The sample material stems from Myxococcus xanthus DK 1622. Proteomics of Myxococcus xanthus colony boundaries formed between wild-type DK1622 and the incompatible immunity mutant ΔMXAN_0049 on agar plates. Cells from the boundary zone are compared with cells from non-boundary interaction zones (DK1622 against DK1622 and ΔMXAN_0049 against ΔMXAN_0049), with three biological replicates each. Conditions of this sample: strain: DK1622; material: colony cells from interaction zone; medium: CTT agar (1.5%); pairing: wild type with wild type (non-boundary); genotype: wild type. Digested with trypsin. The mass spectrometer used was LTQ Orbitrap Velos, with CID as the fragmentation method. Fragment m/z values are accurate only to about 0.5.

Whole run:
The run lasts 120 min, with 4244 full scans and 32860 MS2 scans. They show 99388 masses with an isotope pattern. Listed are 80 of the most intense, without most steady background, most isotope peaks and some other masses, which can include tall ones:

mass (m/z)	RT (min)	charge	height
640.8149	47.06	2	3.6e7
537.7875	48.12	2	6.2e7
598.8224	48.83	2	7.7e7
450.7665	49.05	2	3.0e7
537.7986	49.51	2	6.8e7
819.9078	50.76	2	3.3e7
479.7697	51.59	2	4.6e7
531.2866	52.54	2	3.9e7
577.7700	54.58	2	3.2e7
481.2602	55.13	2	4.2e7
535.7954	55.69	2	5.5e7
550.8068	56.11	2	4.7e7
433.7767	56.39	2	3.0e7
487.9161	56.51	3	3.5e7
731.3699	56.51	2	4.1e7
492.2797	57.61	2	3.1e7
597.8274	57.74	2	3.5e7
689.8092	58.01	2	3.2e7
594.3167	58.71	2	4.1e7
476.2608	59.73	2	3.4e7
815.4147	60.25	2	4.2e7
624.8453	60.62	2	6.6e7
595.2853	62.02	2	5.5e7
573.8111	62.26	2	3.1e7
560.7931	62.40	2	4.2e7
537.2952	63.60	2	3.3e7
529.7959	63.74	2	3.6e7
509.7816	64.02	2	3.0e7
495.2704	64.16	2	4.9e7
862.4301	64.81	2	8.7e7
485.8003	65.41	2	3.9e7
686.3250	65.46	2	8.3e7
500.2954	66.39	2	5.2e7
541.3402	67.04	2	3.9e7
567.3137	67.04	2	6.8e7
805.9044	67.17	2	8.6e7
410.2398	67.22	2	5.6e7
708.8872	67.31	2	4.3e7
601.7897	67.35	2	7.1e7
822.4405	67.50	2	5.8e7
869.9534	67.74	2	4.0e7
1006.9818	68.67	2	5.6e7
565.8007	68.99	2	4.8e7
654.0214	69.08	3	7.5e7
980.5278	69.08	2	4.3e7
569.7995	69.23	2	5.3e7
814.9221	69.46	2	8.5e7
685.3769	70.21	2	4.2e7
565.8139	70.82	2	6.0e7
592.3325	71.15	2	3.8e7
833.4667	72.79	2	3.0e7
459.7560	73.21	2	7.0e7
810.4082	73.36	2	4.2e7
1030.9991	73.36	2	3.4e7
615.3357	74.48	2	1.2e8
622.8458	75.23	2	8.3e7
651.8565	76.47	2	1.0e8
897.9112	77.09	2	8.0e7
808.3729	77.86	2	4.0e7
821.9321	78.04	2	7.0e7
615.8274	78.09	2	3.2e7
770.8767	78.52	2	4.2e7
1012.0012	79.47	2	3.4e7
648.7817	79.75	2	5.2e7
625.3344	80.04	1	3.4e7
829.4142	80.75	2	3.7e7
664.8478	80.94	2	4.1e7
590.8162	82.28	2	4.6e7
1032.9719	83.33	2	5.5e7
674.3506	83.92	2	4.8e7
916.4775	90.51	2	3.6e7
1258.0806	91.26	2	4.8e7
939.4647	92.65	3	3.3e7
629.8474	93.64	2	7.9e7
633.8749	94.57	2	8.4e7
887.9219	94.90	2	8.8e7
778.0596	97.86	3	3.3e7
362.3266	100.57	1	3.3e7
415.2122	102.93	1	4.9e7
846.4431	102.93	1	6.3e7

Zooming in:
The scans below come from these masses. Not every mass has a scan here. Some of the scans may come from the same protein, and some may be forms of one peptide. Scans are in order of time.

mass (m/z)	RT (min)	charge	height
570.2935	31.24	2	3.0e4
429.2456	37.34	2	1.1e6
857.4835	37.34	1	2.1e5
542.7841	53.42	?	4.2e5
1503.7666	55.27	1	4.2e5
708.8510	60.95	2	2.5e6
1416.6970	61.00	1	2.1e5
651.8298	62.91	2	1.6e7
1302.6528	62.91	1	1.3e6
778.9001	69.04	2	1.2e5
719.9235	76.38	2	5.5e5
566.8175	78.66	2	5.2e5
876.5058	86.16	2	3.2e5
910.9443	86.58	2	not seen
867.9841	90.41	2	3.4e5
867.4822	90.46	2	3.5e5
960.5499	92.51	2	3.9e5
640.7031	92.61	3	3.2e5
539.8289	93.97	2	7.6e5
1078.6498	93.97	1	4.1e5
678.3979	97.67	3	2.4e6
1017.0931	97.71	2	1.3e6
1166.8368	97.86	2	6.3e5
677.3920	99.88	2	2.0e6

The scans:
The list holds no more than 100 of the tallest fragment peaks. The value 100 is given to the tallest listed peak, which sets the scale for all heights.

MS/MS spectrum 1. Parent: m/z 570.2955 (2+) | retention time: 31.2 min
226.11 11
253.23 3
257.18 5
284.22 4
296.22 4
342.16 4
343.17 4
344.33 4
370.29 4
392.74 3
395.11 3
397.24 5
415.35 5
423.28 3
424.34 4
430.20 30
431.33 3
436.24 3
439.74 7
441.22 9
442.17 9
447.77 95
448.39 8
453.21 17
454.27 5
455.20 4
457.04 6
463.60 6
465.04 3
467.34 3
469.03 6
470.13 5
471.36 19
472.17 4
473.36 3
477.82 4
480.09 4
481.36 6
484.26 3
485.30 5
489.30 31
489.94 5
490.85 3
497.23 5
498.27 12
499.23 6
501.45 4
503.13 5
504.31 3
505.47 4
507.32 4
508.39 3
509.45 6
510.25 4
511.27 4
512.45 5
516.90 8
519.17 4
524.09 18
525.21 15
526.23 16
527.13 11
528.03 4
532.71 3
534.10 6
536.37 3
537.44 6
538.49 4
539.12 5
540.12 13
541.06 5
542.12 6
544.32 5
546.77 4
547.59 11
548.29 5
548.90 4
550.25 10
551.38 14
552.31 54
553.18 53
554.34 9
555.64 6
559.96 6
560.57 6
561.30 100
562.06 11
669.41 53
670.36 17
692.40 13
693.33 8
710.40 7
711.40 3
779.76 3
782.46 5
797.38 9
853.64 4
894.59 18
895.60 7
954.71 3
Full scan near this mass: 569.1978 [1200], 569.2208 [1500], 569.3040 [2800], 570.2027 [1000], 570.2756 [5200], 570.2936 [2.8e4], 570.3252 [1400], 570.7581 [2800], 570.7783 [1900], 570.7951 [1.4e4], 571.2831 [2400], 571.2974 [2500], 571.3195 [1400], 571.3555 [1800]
Possible sequences:
* SGTPQPAASPAR - 0.99
Assignments: 561.30 is precursor-H2O^2, 447.77 is y9^2, 669.41 is y7, 489.30 is y10-H2O^2, 430.20 is y4, 471.36 is b5, 894.59 is y9 or b10, 453.21 is b5-H2O, 670.36 is y7+i, 551.38 is b6-NH3, 692.40 is b8-H2O, 498.27 is y10^2, 550.25 is b6-H2O, 797.38 is y8 or b9, 710.40 is b8, 501.45 is y5, 472.17 is b5+i, 431.33 is y4+i, 711.40 is b8+i

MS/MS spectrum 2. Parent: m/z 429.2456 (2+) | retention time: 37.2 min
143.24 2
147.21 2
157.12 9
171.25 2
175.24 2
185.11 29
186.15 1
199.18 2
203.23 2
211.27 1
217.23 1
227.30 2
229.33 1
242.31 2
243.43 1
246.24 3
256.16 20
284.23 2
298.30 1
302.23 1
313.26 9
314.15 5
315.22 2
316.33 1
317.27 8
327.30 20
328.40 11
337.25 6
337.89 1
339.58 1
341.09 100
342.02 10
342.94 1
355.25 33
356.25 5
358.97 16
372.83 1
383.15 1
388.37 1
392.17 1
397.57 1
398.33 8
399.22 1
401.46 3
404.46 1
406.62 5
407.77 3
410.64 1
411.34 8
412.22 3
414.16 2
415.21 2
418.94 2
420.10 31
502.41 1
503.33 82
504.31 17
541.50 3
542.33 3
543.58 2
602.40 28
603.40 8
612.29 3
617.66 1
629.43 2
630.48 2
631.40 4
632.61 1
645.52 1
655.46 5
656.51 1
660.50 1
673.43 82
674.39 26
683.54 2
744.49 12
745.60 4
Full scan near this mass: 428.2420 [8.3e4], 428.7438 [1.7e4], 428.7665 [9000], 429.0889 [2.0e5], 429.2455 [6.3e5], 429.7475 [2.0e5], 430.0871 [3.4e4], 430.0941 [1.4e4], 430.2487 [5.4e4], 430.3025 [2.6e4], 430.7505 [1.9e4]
Possible sequences:
* IAAVADAAR - 0.99
Assignments: 673.43 is y7, 503.33 is y5, 355.25 is b4, 420.10 is precursor-H2O^2, 185.11 is b2, 602.40 is y6, 674.39 is y7+i, 256.16 is b3, 327.30 is a4, 504.31 is y5+i, 744.49 is y8, 157.12 is a2 or y1-H2O, 317.27 is y3, 603.40 is y6+i, 398.33 is a5, 356.25 is b4+i, 745.60 is y8+i, 612.29 is b7, 541.50 is b6, 246.24 is y2, 175.24 is y1, 683.54 is b8

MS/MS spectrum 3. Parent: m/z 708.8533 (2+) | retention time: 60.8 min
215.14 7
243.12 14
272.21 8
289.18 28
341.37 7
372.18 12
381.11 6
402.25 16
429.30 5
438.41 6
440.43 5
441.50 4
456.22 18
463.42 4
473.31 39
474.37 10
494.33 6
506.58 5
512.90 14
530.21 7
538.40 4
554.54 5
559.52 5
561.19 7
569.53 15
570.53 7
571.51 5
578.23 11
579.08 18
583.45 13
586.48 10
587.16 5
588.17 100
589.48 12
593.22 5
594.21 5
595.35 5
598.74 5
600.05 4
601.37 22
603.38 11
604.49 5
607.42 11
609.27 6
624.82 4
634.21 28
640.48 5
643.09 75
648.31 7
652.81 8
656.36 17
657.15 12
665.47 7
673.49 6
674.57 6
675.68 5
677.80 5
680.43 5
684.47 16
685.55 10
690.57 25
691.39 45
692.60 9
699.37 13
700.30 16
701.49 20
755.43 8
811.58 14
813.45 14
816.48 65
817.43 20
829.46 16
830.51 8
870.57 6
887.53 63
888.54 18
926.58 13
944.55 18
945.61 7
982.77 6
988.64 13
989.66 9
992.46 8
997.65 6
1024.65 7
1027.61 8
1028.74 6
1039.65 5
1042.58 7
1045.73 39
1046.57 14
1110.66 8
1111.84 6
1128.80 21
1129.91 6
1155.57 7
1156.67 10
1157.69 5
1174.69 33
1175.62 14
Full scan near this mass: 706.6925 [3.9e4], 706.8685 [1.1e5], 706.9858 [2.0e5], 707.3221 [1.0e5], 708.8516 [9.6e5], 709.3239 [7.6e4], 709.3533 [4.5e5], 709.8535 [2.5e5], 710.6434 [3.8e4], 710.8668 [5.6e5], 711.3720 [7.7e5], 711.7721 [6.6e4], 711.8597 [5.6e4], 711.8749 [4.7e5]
Possible sequences:
* LEEGTADLDALRN - 0.99
Assignments: 588.17 is y5 or y11^2, 643.09 is b12^2, 816.48 is y7, 887.53 is y8, 1045.73 is y10, 473.31 is y4, 1174.69 is y11, 289.18 is y2, 601.37 is b6, 1128.80 is b11, 701.49 is y6, 817.43 is y7+i, 944.55 is b9, 888.54 is y8+i, 684.47 is y6-NH3, 829.46 is b8, 402.25 is y3, 243.12 is b2, 1046.57 is y10+i, 811.58 is b8-H2O, 1175.62 is y11+i, 926.58 is b9-H2O, 583.45 is b6-H2O, 988.64 is y9, 372.18 is b3, 1156.67 is y11-H2O, 474.37 is y4+i, 685.55 is y6-NH3+i, 989.66 is y9+i, 830.51 is b8+i, 1110.66 is b11-H2O, 1027.61 is y10-H2O, 272.21 is y2-NH3, 945.61 is b9+i, 215.14 is a2, 530.21 is b5, 1111.84 is b11-H2O+i, 997.65 is b10-H2O, 870.57 is y8-NH3, 1129.91 is b11+i, 429.30 is b4

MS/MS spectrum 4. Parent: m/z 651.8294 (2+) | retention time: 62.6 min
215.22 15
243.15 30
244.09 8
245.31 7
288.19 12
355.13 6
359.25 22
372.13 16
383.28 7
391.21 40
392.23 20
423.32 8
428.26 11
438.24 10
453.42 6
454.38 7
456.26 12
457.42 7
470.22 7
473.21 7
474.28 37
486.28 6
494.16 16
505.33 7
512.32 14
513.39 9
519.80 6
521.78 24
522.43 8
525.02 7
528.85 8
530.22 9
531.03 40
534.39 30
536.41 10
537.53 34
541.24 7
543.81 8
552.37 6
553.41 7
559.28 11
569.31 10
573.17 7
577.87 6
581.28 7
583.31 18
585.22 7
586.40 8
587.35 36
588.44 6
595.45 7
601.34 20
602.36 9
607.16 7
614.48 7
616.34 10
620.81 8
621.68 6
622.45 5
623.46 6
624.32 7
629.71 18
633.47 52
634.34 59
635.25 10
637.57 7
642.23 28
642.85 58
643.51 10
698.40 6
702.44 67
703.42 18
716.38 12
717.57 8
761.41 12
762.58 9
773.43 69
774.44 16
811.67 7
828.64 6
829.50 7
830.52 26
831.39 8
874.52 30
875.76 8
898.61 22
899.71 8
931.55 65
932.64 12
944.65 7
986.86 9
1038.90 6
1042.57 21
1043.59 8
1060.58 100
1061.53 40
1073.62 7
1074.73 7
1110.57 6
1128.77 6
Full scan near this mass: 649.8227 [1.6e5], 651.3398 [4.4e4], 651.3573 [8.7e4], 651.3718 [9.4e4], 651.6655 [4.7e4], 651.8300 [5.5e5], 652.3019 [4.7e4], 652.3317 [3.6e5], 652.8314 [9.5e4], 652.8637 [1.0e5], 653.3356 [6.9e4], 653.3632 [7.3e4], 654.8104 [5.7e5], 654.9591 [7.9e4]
Compared with scan 3, the neutral mass is about 114.05 Da lighter. Recurring here: scan 3's b2, b3, b5, b6 and b8. Moved by the same mass: scan 3's y3 to 288.19 (y2 here), y4 to 359.25 (y3 here), y6 to 587.35 (y5 here), y7 to 702.44 (y6 here), y8 to 773.43 (y7 here).
Possible sequences:
* LEEGTADLDALR - 0.99
Assignments: 1060.58 is y10, 773.43 is y7, 702.44 is y6, 931.55 is y9, 642.85 is precursor-H2O^2, 1061.53 is y10+i, 531.03 is y10^2, 474.28 is y4, 587.35 is y5, 243.15 is b2, 874.52 is y8, 359.25 is y3, 1042.57 is y10-H2O, 601.34 is b6, 583.31 is b6-H2O, 703.42 is y6+i, 372.13 is b3, 774.44 is y7+i, 215.22 is a2, 512.32 is b5-H2O, 932.64 is y9+i, 288.19 is y2, 716.38 is b7, 456.26 is y4-H2O, 602.36 is b6+i, 530.22 is b5, 1043.59 is y10-H2O+i, 595.45 is y11^2, 829.50 is b8, 588.44 is y5+i, 698.40 is b7-H2O, 1110.57 is b11-H2O

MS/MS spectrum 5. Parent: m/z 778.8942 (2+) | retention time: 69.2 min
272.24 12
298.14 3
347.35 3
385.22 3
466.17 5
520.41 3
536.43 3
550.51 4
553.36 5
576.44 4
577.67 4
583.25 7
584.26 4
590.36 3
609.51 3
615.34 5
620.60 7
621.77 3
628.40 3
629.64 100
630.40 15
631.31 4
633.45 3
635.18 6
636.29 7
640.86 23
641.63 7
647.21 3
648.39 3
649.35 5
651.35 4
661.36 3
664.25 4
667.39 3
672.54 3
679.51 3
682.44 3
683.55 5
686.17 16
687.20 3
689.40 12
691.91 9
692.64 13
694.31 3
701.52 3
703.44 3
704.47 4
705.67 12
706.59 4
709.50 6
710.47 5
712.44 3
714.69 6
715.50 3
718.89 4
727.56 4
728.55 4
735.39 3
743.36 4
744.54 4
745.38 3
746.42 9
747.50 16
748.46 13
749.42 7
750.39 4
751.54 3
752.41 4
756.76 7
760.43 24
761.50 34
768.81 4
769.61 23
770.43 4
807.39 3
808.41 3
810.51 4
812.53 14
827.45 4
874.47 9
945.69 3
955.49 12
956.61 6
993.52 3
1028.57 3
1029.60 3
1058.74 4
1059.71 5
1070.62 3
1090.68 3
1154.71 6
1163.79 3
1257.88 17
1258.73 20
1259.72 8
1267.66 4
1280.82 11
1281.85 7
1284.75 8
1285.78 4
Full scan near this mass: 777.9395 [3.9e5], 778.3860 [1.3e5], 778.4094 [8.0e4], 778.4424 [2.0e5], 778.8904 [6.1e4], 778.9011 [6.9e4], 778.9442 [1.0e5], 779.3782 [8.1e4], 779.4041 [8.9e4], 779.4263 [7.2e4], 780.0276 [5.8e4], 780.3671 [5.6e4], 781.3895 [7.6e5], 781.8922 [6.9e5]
Possible sequences:
* QFPLDGAC[+57.0215]NPAIPR with an M+1 precursor - 0.99
Assignments: 769.61 is precursor-H2O^2, 640.86 is y12^2, 705.67 is y13-H2O^2, 272.24 is y2, 955.49 is y9, 1280.82 is y12, 1284.75 is b12, 1281.85 is y12+i, 956.61 is y9+i, 553.36 is y5, 1267.66 is b12-NH3, 1285.78 is b12+i, 827.45 is y7, 810.51 is y7-NH3, 667.39 is y6, 1070.62 is y10, 385.22 is y3, 712.44 is b7-NH3

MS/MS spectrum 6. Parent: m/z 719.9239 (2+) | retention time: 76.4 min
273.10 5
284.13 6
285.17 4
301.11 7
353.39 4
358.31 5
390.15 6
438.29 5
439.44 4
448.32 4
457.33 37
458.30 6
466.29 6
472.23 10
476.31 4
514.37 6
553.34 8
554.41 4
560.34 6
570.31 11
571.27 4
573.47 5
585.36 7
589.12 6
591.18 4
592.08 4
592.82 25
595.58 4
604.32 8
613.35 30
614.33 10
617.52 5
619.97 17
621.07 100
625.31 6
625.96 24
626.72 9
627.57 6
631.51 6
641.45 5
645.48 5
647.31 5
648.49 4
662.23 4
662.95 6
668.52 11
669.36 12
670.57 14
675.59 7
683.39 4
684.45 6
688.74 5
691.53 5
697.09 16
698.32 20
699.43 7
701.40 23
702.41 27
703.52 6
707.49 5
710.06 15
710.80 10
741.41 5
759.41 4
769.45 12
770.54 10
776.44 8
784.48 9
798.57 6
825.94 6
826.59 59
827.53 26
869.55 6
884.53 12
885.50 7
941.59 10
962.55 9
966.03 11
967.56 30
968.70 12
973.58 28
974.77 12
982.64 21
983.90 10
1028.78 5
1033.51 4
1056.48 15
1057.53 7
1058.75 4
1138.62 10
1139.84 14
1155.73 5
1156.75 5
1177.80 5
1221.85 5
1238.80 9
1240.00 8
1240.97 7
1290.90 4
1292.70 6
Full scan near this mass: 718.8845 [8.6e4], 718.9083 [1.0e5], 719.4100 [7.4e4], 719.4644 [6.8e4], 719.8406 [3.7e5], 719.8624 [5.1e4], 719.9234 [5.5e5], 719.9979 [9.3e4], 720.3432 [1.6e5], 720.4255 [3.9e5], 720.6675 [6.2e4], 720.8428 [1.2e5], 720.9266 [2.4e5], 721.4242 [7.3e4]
Possible sequences:
* VVGPLFGAQIPAAAK - 0.99
Assignments: 621.07 is y13^2, 826.59 is y9, 457.33 is y5, 613.35 is b6, 973.58 is y10, 827.53 is y9+i, 982.64 is b10, 698.32 is y7, 670.57 is b7 or y14^2, 769.45 is y8, 974.77 is y10+i, 570.31 is y6, 710.80 is precursor-H2O^2, 614.33 is b6+i, 553.34 is y6-NH3, 585.36 is a6, 699.43 is y7+i, 1292.70 is b14, 458.30 is y5+i, 466.29 is b5, 869.55 is b9, 438.29 is a5, 741.41 is b8, 1221.85 is b13, 353.39 is b4, 448.32 is b5-H2O, 571.27 is y6+i

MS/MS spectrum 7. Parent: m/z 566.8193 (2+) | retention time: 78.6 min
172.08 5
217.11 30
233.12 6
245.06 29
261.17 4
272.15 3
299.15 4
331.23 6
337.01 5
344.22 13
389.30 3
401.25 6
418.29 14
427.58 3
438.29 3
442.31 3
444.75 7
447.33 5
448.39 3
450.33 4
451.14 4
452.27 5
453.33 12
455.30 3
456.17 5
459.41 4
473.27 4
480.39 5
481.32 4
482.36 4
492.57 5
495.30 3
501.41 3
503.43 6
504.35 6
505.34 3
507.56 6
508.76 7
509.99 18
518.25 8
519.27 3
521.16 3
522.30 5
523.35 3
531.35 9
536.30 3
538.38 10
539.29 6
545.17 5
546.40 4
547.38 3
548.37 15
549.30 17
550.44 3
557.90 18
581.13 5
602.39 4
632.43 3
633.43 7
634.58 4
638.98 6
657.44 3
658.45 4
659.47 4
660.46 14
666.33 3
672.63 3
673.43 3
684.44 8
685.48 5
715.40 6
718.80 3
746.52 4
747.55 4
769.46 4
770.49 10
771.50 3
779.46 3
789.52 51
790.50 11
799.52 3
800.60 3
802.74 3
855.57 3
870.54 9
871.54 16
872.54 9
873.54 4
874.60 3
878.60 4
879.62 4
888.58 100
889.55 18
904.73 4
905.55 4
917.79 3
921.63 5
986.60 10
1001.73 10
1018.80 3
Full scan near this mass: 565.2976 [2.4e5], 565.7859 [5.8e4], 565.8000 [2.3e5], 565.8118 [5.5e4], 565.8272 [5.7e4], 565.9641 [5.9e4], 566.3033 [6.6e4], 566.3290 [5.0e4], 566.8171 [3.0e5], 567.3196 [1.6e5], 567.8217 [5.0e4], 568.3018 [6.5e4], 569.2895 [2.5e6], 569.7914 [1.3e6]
Possible sequences:
* MLVEELSALK - 0.99
Assignments: 888.58 is y8, 789.52 is y7, 217.11 is a2, 245.06 is b2, 557.90 is precursor-H2O^2, 889.55 is y8+i, 871.54 is y8-NH3, 418.29 is y4, 660.46 is y6, 344.22 is b3, 790.50 is y7+i, 1001.73 is y9, 986.60 is b9, 531.35 is y5, 870.54 is y8-H2O, 872.54 is y8-NH3+i, 401.25 is y4-NH3, 715.40 is b6, 473.27 is b4, 602.39 is b5, 455.30 is b4-H2O, 855.57 is b8-H2O

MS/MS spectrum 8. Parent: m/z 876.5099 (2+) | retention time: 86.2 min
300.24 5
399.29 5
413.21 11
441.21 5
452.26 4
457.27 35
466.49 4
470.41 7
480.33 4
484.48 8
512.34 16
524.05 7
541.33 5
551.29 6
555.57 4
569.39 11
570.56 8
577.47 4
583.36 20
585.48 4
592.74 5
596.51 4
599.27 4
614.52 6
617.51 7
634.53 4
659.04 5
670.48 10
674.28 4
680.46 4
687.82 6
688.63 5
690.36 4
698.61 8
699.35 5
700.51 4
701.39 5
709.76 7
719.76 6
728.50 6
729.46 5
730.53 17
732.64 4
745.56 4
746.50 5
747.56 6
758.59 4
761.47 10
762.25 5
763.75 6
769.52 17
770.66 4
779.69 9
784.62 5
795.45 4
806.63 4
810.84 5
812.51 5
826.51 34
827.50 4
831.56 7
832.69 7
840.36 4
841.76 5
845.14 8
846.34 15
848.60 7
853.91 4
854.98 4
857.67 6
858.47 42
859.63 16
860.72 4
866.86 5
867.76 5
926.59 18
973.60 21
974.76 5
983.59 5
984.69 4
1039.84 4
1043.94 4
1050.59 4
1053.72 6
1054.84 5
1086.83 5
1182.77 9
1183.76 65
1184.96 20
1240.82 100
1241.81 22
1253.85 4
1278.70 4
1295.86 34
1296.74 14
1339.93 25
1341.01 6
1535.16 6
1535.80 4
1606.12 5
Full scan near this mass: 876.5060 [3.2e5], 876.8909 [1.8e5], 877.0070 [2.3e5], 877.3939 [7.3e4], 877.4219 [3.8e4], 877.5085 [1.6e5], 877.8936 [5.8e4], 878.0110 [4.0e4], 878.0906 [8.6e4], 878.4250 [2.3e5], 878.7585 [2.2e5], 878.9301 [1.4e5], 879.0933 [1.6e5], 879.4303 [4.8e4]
Against scan 6, the neutral mass is about 313.17 Da heavier. Recurring here: scan 6's y5, y7, y8, y9 and y10. Shifted by that mass: that scan's b5 to 779.69 (b8 here), b6 to 926.59 (b9 here), b9 to 1182.77 (b12 here), b10 to 1295.86 (b13 here).
Possible sequences:
* LAEVVGPLFGAQIPAAAK - 0.99
Assignments: 1240.82 is y13, 1183.76 is y12, 457.27 is y5, 826.51 is y9, 1295.86 is b13, 1339.93 is y14, 1241.81 is y13+i, 973.60 is y10, 926.59 is b9, 769.52 is y8, 512.34 is b5, 1296.74 is b13+i, 413.21 is b4, 569.39 is b6, 761.47 is b8-H2O, 670.48 is y14^2, 779.69 is b8, 1182.77 is b12, 698.61 is y7, 484.48 is a5, 1341.01 is y14+i, 551.29 is b6-H2O, 983.59 is b10, 1086.83 is y11, 974.76 is y10+i, 541.33 is a6, 770.66 is y8+i, 680.46 is y7-H2O, 1278.70 is b13-NH3, 984.69 is b10+i, 827.50 is y9+i

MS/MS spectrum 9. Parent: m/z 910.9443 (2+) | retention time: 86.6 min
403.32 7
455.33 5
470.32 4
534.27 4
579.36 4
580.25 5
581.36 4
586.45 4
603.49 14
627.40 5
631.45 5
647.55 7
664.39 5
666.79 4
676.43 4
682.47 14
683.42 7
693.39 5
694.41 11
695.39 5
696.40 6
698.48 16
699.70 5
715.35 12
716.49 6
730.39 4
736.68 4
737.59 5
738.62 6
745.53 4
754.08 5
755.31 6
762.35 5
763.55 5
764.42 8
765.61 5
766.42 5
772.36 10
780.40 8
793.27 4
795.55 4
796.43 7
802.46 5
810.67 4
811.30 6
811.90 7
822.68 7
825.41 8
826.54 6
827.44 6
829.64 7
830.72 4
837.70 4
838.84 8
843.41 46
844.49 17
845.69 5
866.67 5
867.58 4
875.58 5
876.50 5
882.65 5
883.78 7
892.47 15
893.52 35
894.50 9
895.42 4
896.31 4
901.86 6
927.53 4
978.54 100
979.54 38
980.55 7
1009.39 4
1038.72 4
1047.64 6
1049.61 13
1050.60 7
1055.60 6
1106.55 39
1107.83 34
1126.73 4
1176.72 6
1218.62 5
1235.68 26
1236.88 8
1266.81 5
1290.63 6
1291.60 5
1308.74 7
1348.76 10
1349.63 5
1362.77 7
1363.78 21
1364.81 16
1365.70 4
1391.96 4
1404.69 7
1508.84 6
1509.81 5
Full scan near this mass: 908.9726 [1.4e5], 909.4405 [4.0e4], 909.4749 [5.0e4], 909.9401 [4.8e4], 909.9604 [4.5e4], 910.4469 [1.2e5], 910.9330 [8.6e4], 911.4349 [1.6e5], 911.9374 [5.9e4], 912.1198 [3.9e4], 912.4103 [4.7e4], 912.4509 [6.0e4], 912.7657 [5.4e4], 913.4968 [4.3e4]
Possible sequences:
* AQIC[+57.0215]LEGAPDYWELR - 0.90
Assignments: 978.54 is y7, 843.41 is b8, 1106.55 is y9, 979.54 is y7+i, 1235.68 is y10, 844.49 is b8+i, 698.48 is b6-NH3, 603.49 is y4, 1049.61 is y8, 715.35 is b6, 772.36 is b7, 1348.76 is y11, 825.41 is b8-H2O, 1404.69 is b12, 1050.60 is y8+i, 1055.60 is b10, 1508.84 is y12, 716.49 is b6+i, 766.42 is y5, 1509.81 is y12+i, 1349.63 is y11+i, 455.33 is b4-H2O

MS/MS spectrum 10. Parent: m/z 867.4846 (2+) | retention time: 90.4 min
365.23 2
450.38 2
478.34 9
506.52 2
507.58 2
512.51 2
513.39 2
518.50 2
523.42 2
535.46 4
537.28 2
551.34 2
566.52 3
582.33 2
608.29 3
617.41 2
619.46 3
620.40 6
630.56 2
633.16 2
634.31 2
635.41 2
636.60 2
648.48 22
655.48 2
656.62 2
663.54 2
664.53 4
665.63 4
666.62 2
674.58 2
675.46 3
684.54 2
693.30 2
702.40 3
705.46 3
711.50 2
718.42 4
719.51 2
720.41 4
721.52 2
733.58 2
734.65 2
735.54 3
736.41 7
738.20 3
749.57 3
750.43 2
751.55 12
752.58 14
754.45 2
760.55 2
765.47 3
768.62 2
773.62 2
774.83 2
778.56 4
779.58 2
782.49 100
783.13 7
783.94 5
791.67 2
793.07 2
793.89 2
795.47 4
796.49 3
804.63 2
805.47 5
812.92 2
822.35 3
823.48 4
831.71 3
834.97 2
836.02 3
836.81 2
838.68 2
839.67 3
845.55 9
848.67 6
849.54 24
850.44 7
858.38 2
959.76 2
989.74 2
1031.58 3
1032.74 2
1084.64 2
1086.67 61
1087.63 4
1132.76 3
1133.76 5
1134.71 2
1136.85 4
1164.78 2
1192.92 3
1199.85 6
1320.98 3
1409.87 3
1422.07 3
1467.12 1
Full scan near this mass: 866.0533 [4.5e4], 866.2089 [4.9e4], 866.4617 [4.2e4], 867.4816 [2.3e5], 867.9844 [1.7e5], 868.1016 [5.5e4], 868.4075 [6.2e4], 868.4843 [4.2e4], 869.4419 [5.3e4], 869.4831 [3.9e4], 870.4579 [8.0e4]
Possible sequences:
* GLPGPLLPGAGEWGATLK - 0.90
Assignments: 782.49 is y16^2, 1086.67 is y11, 648.48 is b7, 845.55 is a10, 1199.85 is y12, 1087.63 is y11+i, 535.46 is b6, 1409.87 is y14, 675.46 is y6

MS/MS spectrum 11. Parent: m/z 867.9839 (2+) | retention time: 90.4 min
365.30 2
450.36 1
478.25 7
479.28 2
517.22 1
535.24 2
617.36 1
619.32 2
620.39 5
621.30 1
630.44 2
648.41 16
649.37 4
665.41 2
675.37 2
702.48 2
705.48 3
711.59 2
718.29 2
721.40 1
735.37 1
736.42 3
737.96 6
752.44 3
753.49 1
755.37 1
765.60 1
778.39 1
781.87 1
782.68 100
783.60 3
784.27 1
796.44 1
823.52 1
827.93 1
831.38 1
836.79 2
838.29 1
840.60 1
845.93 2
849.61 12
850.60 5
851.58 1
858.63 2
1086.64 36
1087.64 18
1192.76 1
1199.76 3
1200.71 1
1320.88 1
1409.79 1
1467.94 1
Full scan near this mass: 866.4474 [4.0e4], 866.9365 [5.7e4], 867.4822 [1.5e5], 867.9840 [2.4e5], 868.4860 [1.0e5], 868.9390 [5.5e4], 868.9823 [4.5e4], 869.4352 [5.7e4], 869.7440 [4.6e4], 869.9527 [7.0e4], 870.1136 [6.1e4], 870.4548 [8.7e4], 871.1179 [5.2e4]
Possible sequences:
* GLPGPLLPGAGEWGATLK with an M+1 precursor - 0.90
Assignments: 782.68 is y16^2, 1086.64 is y11, 1087.64 is y11+i, 648.41 is b7, 620.39 is a7, 649.37 is b7+i, 1199.76 is y12, 705.48 is y14^2, 535.24 is b6, 1200.71 is y12+i

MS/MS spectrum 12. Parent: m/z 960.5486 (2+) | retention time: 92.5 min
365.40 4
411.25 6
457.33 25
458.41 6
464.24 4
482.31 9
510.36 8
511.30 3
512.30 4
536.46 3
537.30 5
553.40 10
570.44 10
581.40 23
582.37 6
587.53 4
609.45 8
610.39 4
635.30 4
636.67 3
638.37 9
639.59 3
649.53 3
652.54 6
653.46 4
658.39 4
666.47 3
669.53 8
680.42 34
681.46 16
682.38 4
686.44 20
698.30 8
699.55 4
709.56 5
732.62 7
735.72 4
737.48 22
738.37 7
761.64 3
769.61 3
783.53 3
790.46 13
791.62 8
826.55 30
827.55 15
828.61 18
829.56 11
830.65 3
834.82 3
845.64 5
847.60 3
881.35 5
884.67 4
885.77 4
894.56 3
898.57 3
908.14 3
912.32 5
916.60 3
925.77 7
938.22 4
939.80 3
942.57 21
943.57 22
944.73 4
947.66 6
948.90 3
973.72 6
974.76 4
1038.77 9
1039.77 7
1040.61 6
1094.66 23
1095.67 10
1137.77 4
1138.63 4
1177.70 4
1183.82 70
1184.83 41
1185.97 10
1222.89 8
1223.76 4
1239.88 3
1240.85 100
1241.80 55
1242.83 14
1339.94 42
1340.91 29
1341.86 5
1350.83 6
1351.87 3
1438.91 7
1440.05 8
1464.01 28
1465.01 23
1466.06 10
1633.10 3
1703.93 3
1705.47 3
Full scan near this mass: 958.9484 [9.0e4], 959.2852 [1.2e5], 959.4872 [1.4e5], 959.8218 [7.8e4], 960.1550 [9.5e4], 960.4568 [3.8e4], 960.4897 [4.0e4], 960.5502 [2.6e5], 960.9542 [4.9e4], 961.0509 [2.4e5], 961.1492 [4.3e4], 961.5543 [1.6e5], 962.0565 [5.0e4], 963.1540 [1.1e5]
Against scan 8, this peptide measures about 168.08 Da heavier. Shared peaks include scan 8's y5, y8, y9, y10, y12, y13 and y14. Moved by the same mass: scan 8's b4 to 581.40 (b6 here), b5 to 680.42 (b7 here), b6 to 737.48 (b8 here), b8 to 947.66 (b10 here), b9 to 1094.66 (b11 here).
Possible sequences:
* APLAEVVGPLFGAQIPAAAK - 0.95
Assignments: 1240.85 is y13, 1183.82 is y12, 1241.80 is y13+i, 1339.94 is y14, 1184.83 is y12+i, 680.42 is b7, 826.55 is y9, 1340.91 is y14+i, 1464.01 is b15, 457.33 is y5, 1465.01 is b15+i, 1094.66 is b11, 581.40 is b6, 737.48 is b8, 827.55 is y9+i, 570.44 is y6, 1095.67 is b11+i, 553.40 is a6 or y6-NH3, 482.31 is b5, 1222.89 is b13, 738.37 is b8+i, 1438.91 is y15, 458.41 is y5+i, 947.66 is b10, 652.54 is a7, 582.37 is b6+i, 973.72 is y10, 1350.83 is b14, 709.56 is a8, 974.76 is y10+i, 464.24 is b5-H2O, 769.61 is y8, 1351.87 is b14+i

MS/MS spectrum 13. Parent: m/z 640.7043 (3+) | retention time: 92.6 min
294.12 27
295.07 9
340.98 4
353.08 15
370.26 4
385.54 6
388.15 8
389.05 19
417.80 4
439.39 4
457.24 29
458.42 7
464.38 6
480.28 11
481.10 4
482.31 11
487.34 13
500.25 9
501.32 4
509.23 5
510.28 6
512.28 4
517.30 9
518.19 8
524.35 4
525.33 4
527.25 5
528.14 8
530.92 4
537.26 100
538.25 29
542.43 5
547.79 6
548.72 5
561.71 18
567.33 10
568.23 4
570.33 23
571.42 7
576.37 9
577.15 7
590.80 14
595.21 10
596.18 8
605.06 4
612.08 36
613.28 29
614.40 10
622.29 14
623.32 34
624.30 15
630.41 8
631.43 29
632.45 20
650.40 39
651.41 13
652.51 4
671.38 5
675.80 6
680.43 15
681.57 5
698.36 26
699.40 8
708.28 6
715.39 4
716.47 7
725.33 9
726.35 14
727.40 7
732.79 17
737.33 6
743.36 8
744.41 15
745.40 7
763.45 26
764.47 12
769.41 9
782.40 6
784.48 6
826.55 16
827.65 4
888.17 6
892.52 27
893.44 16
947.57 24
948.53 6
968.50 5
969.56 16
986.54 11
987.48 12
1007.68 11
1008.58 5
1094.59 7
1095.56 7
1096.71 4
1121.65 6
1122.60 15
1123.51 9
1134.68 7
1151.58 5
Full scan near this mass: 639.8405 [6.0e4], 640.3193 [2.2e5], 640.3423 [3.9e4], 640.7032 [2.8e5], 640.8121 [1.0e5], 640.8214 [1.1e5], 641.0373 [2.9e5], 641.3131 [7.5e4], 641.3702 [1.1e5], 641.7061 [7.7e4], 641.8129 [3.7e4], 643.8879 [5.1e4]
Same neutral mass as scan 12, in a different charge state and at about the same time. Recurring here: that scan's b5, b8, b10, b11, y5, y6, y8 and y9.
Possible sequences:
* APLAEVVGPLFGAQIPAAAK - 0.99
Assignments: 612.08 is b13^2, 457.24 is y5, 698.36 is y7, 947.57 is b10, 570.33 is y6, 826.55 is y9, 680.43 is b7 or y7-H2O, 487.34 is y10^2, 482.31 is b5, 567.33 is b12-H2O^2, 769.41 is y8, 576.37 is b12^2, 699.40 is y7+i, 571.42 is y6+i, 458.42 is y5+i, 1094.59 is b11, 784.48 is y16^2, 737.33 is b8, 547.79 is b11^2, 675.80 is b14^2, 948.53 is b10+i, 1151.58 is b12, 827.65 is y9+i

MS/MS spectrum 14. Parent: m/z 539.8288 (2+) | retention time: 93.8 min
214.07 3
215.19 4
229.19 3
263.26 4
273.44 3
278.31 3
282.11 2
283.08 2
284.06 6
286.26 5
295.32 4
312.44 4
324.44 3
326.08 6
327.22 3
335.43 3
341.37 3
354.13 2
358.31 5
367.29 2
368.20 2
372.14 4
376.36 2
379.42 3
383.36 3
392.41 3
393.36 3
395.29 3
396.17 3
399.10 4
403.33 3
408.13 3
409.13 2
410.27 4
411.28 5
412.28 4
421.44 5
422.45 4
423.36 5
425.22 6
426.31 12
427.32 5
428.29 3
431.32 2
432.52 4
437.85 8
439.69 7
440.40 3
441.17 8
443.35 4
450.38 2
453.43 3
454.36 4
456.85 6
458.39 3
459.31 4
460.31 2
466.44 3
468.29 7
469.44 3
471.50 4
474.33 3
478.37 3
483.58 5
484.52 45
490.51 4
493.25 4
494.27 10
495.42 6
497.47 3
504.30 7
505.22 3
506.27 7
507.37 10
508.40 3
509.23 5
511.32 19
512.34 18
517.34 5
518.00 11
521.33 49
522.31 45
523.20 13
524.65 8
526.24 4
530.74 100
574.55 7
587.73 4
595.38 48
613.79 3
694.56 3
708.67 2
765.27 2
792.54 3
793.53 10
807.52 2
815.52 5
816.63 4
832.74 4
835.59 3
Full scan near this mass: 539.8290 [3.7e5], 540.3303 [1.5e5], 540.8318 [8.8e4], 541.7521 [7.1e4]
Possible sequences:
* LAPLAEVVGPL - 0.90
Assignments: 530.74 is precursor-H2O^2, 595.38 is b6, 484.52 is y5, 793.53 is b8, 286.26 is y3, 229.19 is y2, 395.29 is b4

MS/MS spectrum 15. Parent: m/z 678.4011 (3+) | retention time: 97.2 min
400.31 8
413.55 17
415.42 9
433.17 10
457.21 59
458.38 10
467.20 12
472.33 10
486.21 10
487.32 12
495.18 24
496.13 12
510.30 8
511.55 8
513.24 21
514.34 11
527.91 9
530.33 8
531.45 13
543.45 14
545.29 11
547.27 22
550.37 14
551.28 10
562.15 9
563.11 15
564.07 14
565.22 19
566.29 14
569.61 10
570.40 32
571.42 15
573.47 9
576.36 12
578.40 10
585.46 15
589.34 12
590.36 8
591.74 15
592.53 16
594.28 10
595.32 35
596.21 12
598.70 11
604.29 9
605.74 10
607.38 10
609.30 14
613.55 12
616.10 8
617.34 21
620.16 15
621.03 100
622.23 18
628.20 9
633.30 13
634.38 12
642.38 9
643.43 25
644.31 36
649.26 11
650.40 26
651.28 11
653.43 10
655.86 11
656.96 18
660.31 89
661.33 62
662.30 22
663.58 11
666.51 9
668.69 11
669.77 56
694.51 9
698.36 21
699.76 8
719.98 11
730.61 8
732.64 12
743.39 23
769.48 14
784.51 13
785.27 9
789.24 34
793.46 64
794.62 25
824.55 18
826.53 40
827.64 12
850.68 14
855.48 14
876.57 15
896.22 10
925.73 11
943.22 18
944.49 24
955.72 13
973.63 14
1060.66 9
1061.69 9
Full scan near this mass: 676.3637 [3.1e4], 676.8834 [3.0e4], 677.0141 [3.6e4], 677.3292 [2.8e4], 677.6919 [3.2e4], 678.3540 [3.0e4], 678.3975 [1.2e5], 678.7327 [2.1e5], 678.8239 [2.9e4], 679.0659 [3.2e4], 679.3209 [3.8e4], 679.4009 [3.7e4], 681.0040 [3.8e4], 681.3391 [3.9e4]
Compared with scan 13, this peptide measures about 113.09 Da heavier. Recurring here: that scan's y5, y6, y7, y8, y9, y10^2 and y16^2. Shifted by that mass, divided by the ion's charge: that scan's b5 to 595.32 (b6 here), b10 to 1060.66 (b11 here), b11^2 to 604.29 (b12^2 here), b14^2 to 732.64 (b15^2 here).
Possible sequences:
* LAPLAEVVGPLFGAQIPAAAK - 0.99
Assignments: 621.03 is y13^2, 793.46 is b8, 457.21 is y5, 826.53 is y9, 595.32 is b6, 789.24 is b16^2, 570.40 is y6, 794.62 is b8+i, 698.36 is y7, 592.53 is y12^2, 571.42 is y6+i, 876.57 is y18^2, 769.48 is y8, 784.51 is y16^2, 596.21 is b6+i, 487.32 is y10^2, 827.64 is y9+i, 732.64 is b15^2, 719.98 is y15^2, 458.38 is y5+i, 604.29 is b12^2, 1060.66 is b11

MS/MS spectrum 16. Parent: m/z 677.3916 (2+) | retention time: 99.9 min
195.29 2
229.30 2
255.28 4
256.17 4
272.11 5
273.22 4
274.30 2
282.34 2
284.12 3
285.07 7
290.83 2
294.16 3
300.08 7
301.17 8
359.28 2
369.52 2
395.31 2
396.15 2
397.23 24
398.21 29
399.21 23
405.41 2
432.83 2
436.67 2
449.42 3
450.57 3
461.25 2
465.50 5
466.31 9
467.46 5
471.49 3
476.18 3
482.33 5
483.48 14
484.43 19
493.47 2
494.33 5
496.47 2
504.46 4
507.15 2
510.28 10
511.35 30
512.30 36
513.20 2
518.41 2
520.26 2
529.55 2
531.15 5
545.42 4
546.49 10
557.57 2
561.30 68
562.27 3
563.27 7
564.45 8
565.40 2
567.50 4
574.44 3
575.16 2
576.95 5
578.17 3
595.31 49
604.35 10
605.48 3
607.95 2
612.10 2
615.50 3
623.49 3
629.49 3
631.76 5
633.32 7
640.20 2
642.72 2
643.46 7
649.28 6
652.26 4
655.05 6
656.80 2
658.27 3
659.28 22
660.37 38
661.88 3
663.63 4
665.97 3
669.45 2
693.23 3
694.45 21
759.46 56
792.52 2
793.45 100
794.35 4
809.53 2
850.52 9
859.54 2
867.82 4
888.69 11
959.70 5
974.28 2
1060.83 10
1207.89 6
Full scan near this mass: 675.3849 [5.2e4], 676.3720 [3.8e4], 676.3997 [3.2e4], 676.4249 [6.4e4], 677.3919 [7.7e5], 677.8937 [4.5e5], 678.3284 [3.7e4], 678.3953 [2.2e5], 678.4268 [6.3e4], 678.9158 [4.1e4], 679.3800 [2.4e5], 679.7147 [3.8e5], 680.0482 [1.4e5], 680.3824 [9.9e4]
Against scan 14, the neutral mass is about 275.13 Da heavier. Shared peaks include that scan's b4, b6 and b8. Shifted by that mass: scan 14's y3 to 561.30 (y6 here), y5 to 759.46 (y8 here).
Possible sequences:
* LAPLAEVVGPLFGA - 0.99
Assignments: 793.45 is b8, 561.30 is y6, 759.46 is y8, 595.31 is b6, 660.37 is y7, 694.45 is b7, 888.69 is y9, 1060.83 is b11, 850.52 is b9, 466.31 is b5, 794.35 is b8+i, 294.16 is y3, 562.27 is y6+i, 395.31 is b4, 282.34 is b3

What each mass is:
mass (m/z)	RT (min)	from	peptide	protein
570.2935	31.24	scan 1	SGTPQPAASPAR	Vitamin K epoxide reductase family/thioredoxin domain protein (Q1CYQ9)
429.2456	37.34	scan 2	IAAVADAAR	rplR
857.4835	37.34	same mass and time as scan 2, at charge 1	IAAVADAAR	rplR
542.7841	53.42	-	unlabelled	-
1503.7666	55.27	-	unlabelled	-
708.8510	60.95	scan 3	LEEGTADLDALRN	vegA
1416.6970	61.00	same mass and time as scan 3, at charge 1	LEEGTADLDALRN	vegA
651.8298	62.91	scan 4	LEEGTADLDALR	vegA
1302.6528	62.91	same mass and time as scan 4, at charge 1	LEEGTADLDALR	vegA
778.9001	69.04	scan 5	QFPLDGAC[+57.0215]NPAIPR with an M+1 precursor	Vitamin K epoxide reductase family/thioredoxin domain protein (Q1CYQ9)
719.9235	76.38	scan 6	VVGPLFGAQIPAAAK	vegA
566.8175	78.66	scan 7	MLVEELSALK	Vitamin K epoxide reductase family/thioredoxin domain protein (Q1CYQ9)
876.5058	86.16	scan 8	LAEVVGPLFGAQIPAAAK	vegA
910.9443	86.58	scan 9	AQIC[+57.0215]LEGAPDYWELR	Vitamin K epoxide reductase family/thioredoxin domain protein (Q1CYQ9)
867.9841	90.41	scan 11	GLPGPLLPGAGEWGATLK with an M+1 precursor	Vitamin K epoxide reductase family/thioredoxin domain protein (Q1CYQ9)
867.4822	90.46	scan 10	GLPGPLLPGAGEWGATLK	Vitamin K epoxide reductase family/thioredoxin domain protein (Q1CYQ9)
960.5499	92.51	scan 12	APLAEVVGPLFGAQIPAAAK	vegA
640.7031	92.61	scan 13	APLAEVVGPLFGAQIPAAAK	vegA
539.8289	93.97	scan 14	LAPLAEVVGPL	vegA
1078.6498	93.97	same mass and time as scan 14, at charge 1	LAPLAEVVGPL	vegA
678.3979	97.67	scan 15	LAPLAEVVGPLFGAQIPAAAK	vegA
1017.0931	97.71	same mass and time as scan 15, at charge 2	LAPLAEVVGPLFGAQIPAAAK	vegA
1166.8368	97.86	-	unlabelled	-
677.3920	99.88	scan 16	LAPLAEVVGPLFGA	vegA

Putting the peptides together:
- Scans 1, 5, 7, 9, 10 and 11: 5 peptides of Vitamin K epoxide reductase family/thioredoxin domain protein (MXAN_6339, Q1CYQ9). These scans cover residues 146-163, 245-256, 281-290, 304-317 and 332-346 of its 461 residues.
- Scans 3, 4, 6, 8, 12, 13, 14, 15 and 16: 8 peptides of Vegetative protein (vegA, P07935). These scans cover residues 29-41 and 46-66 of its 178 residues.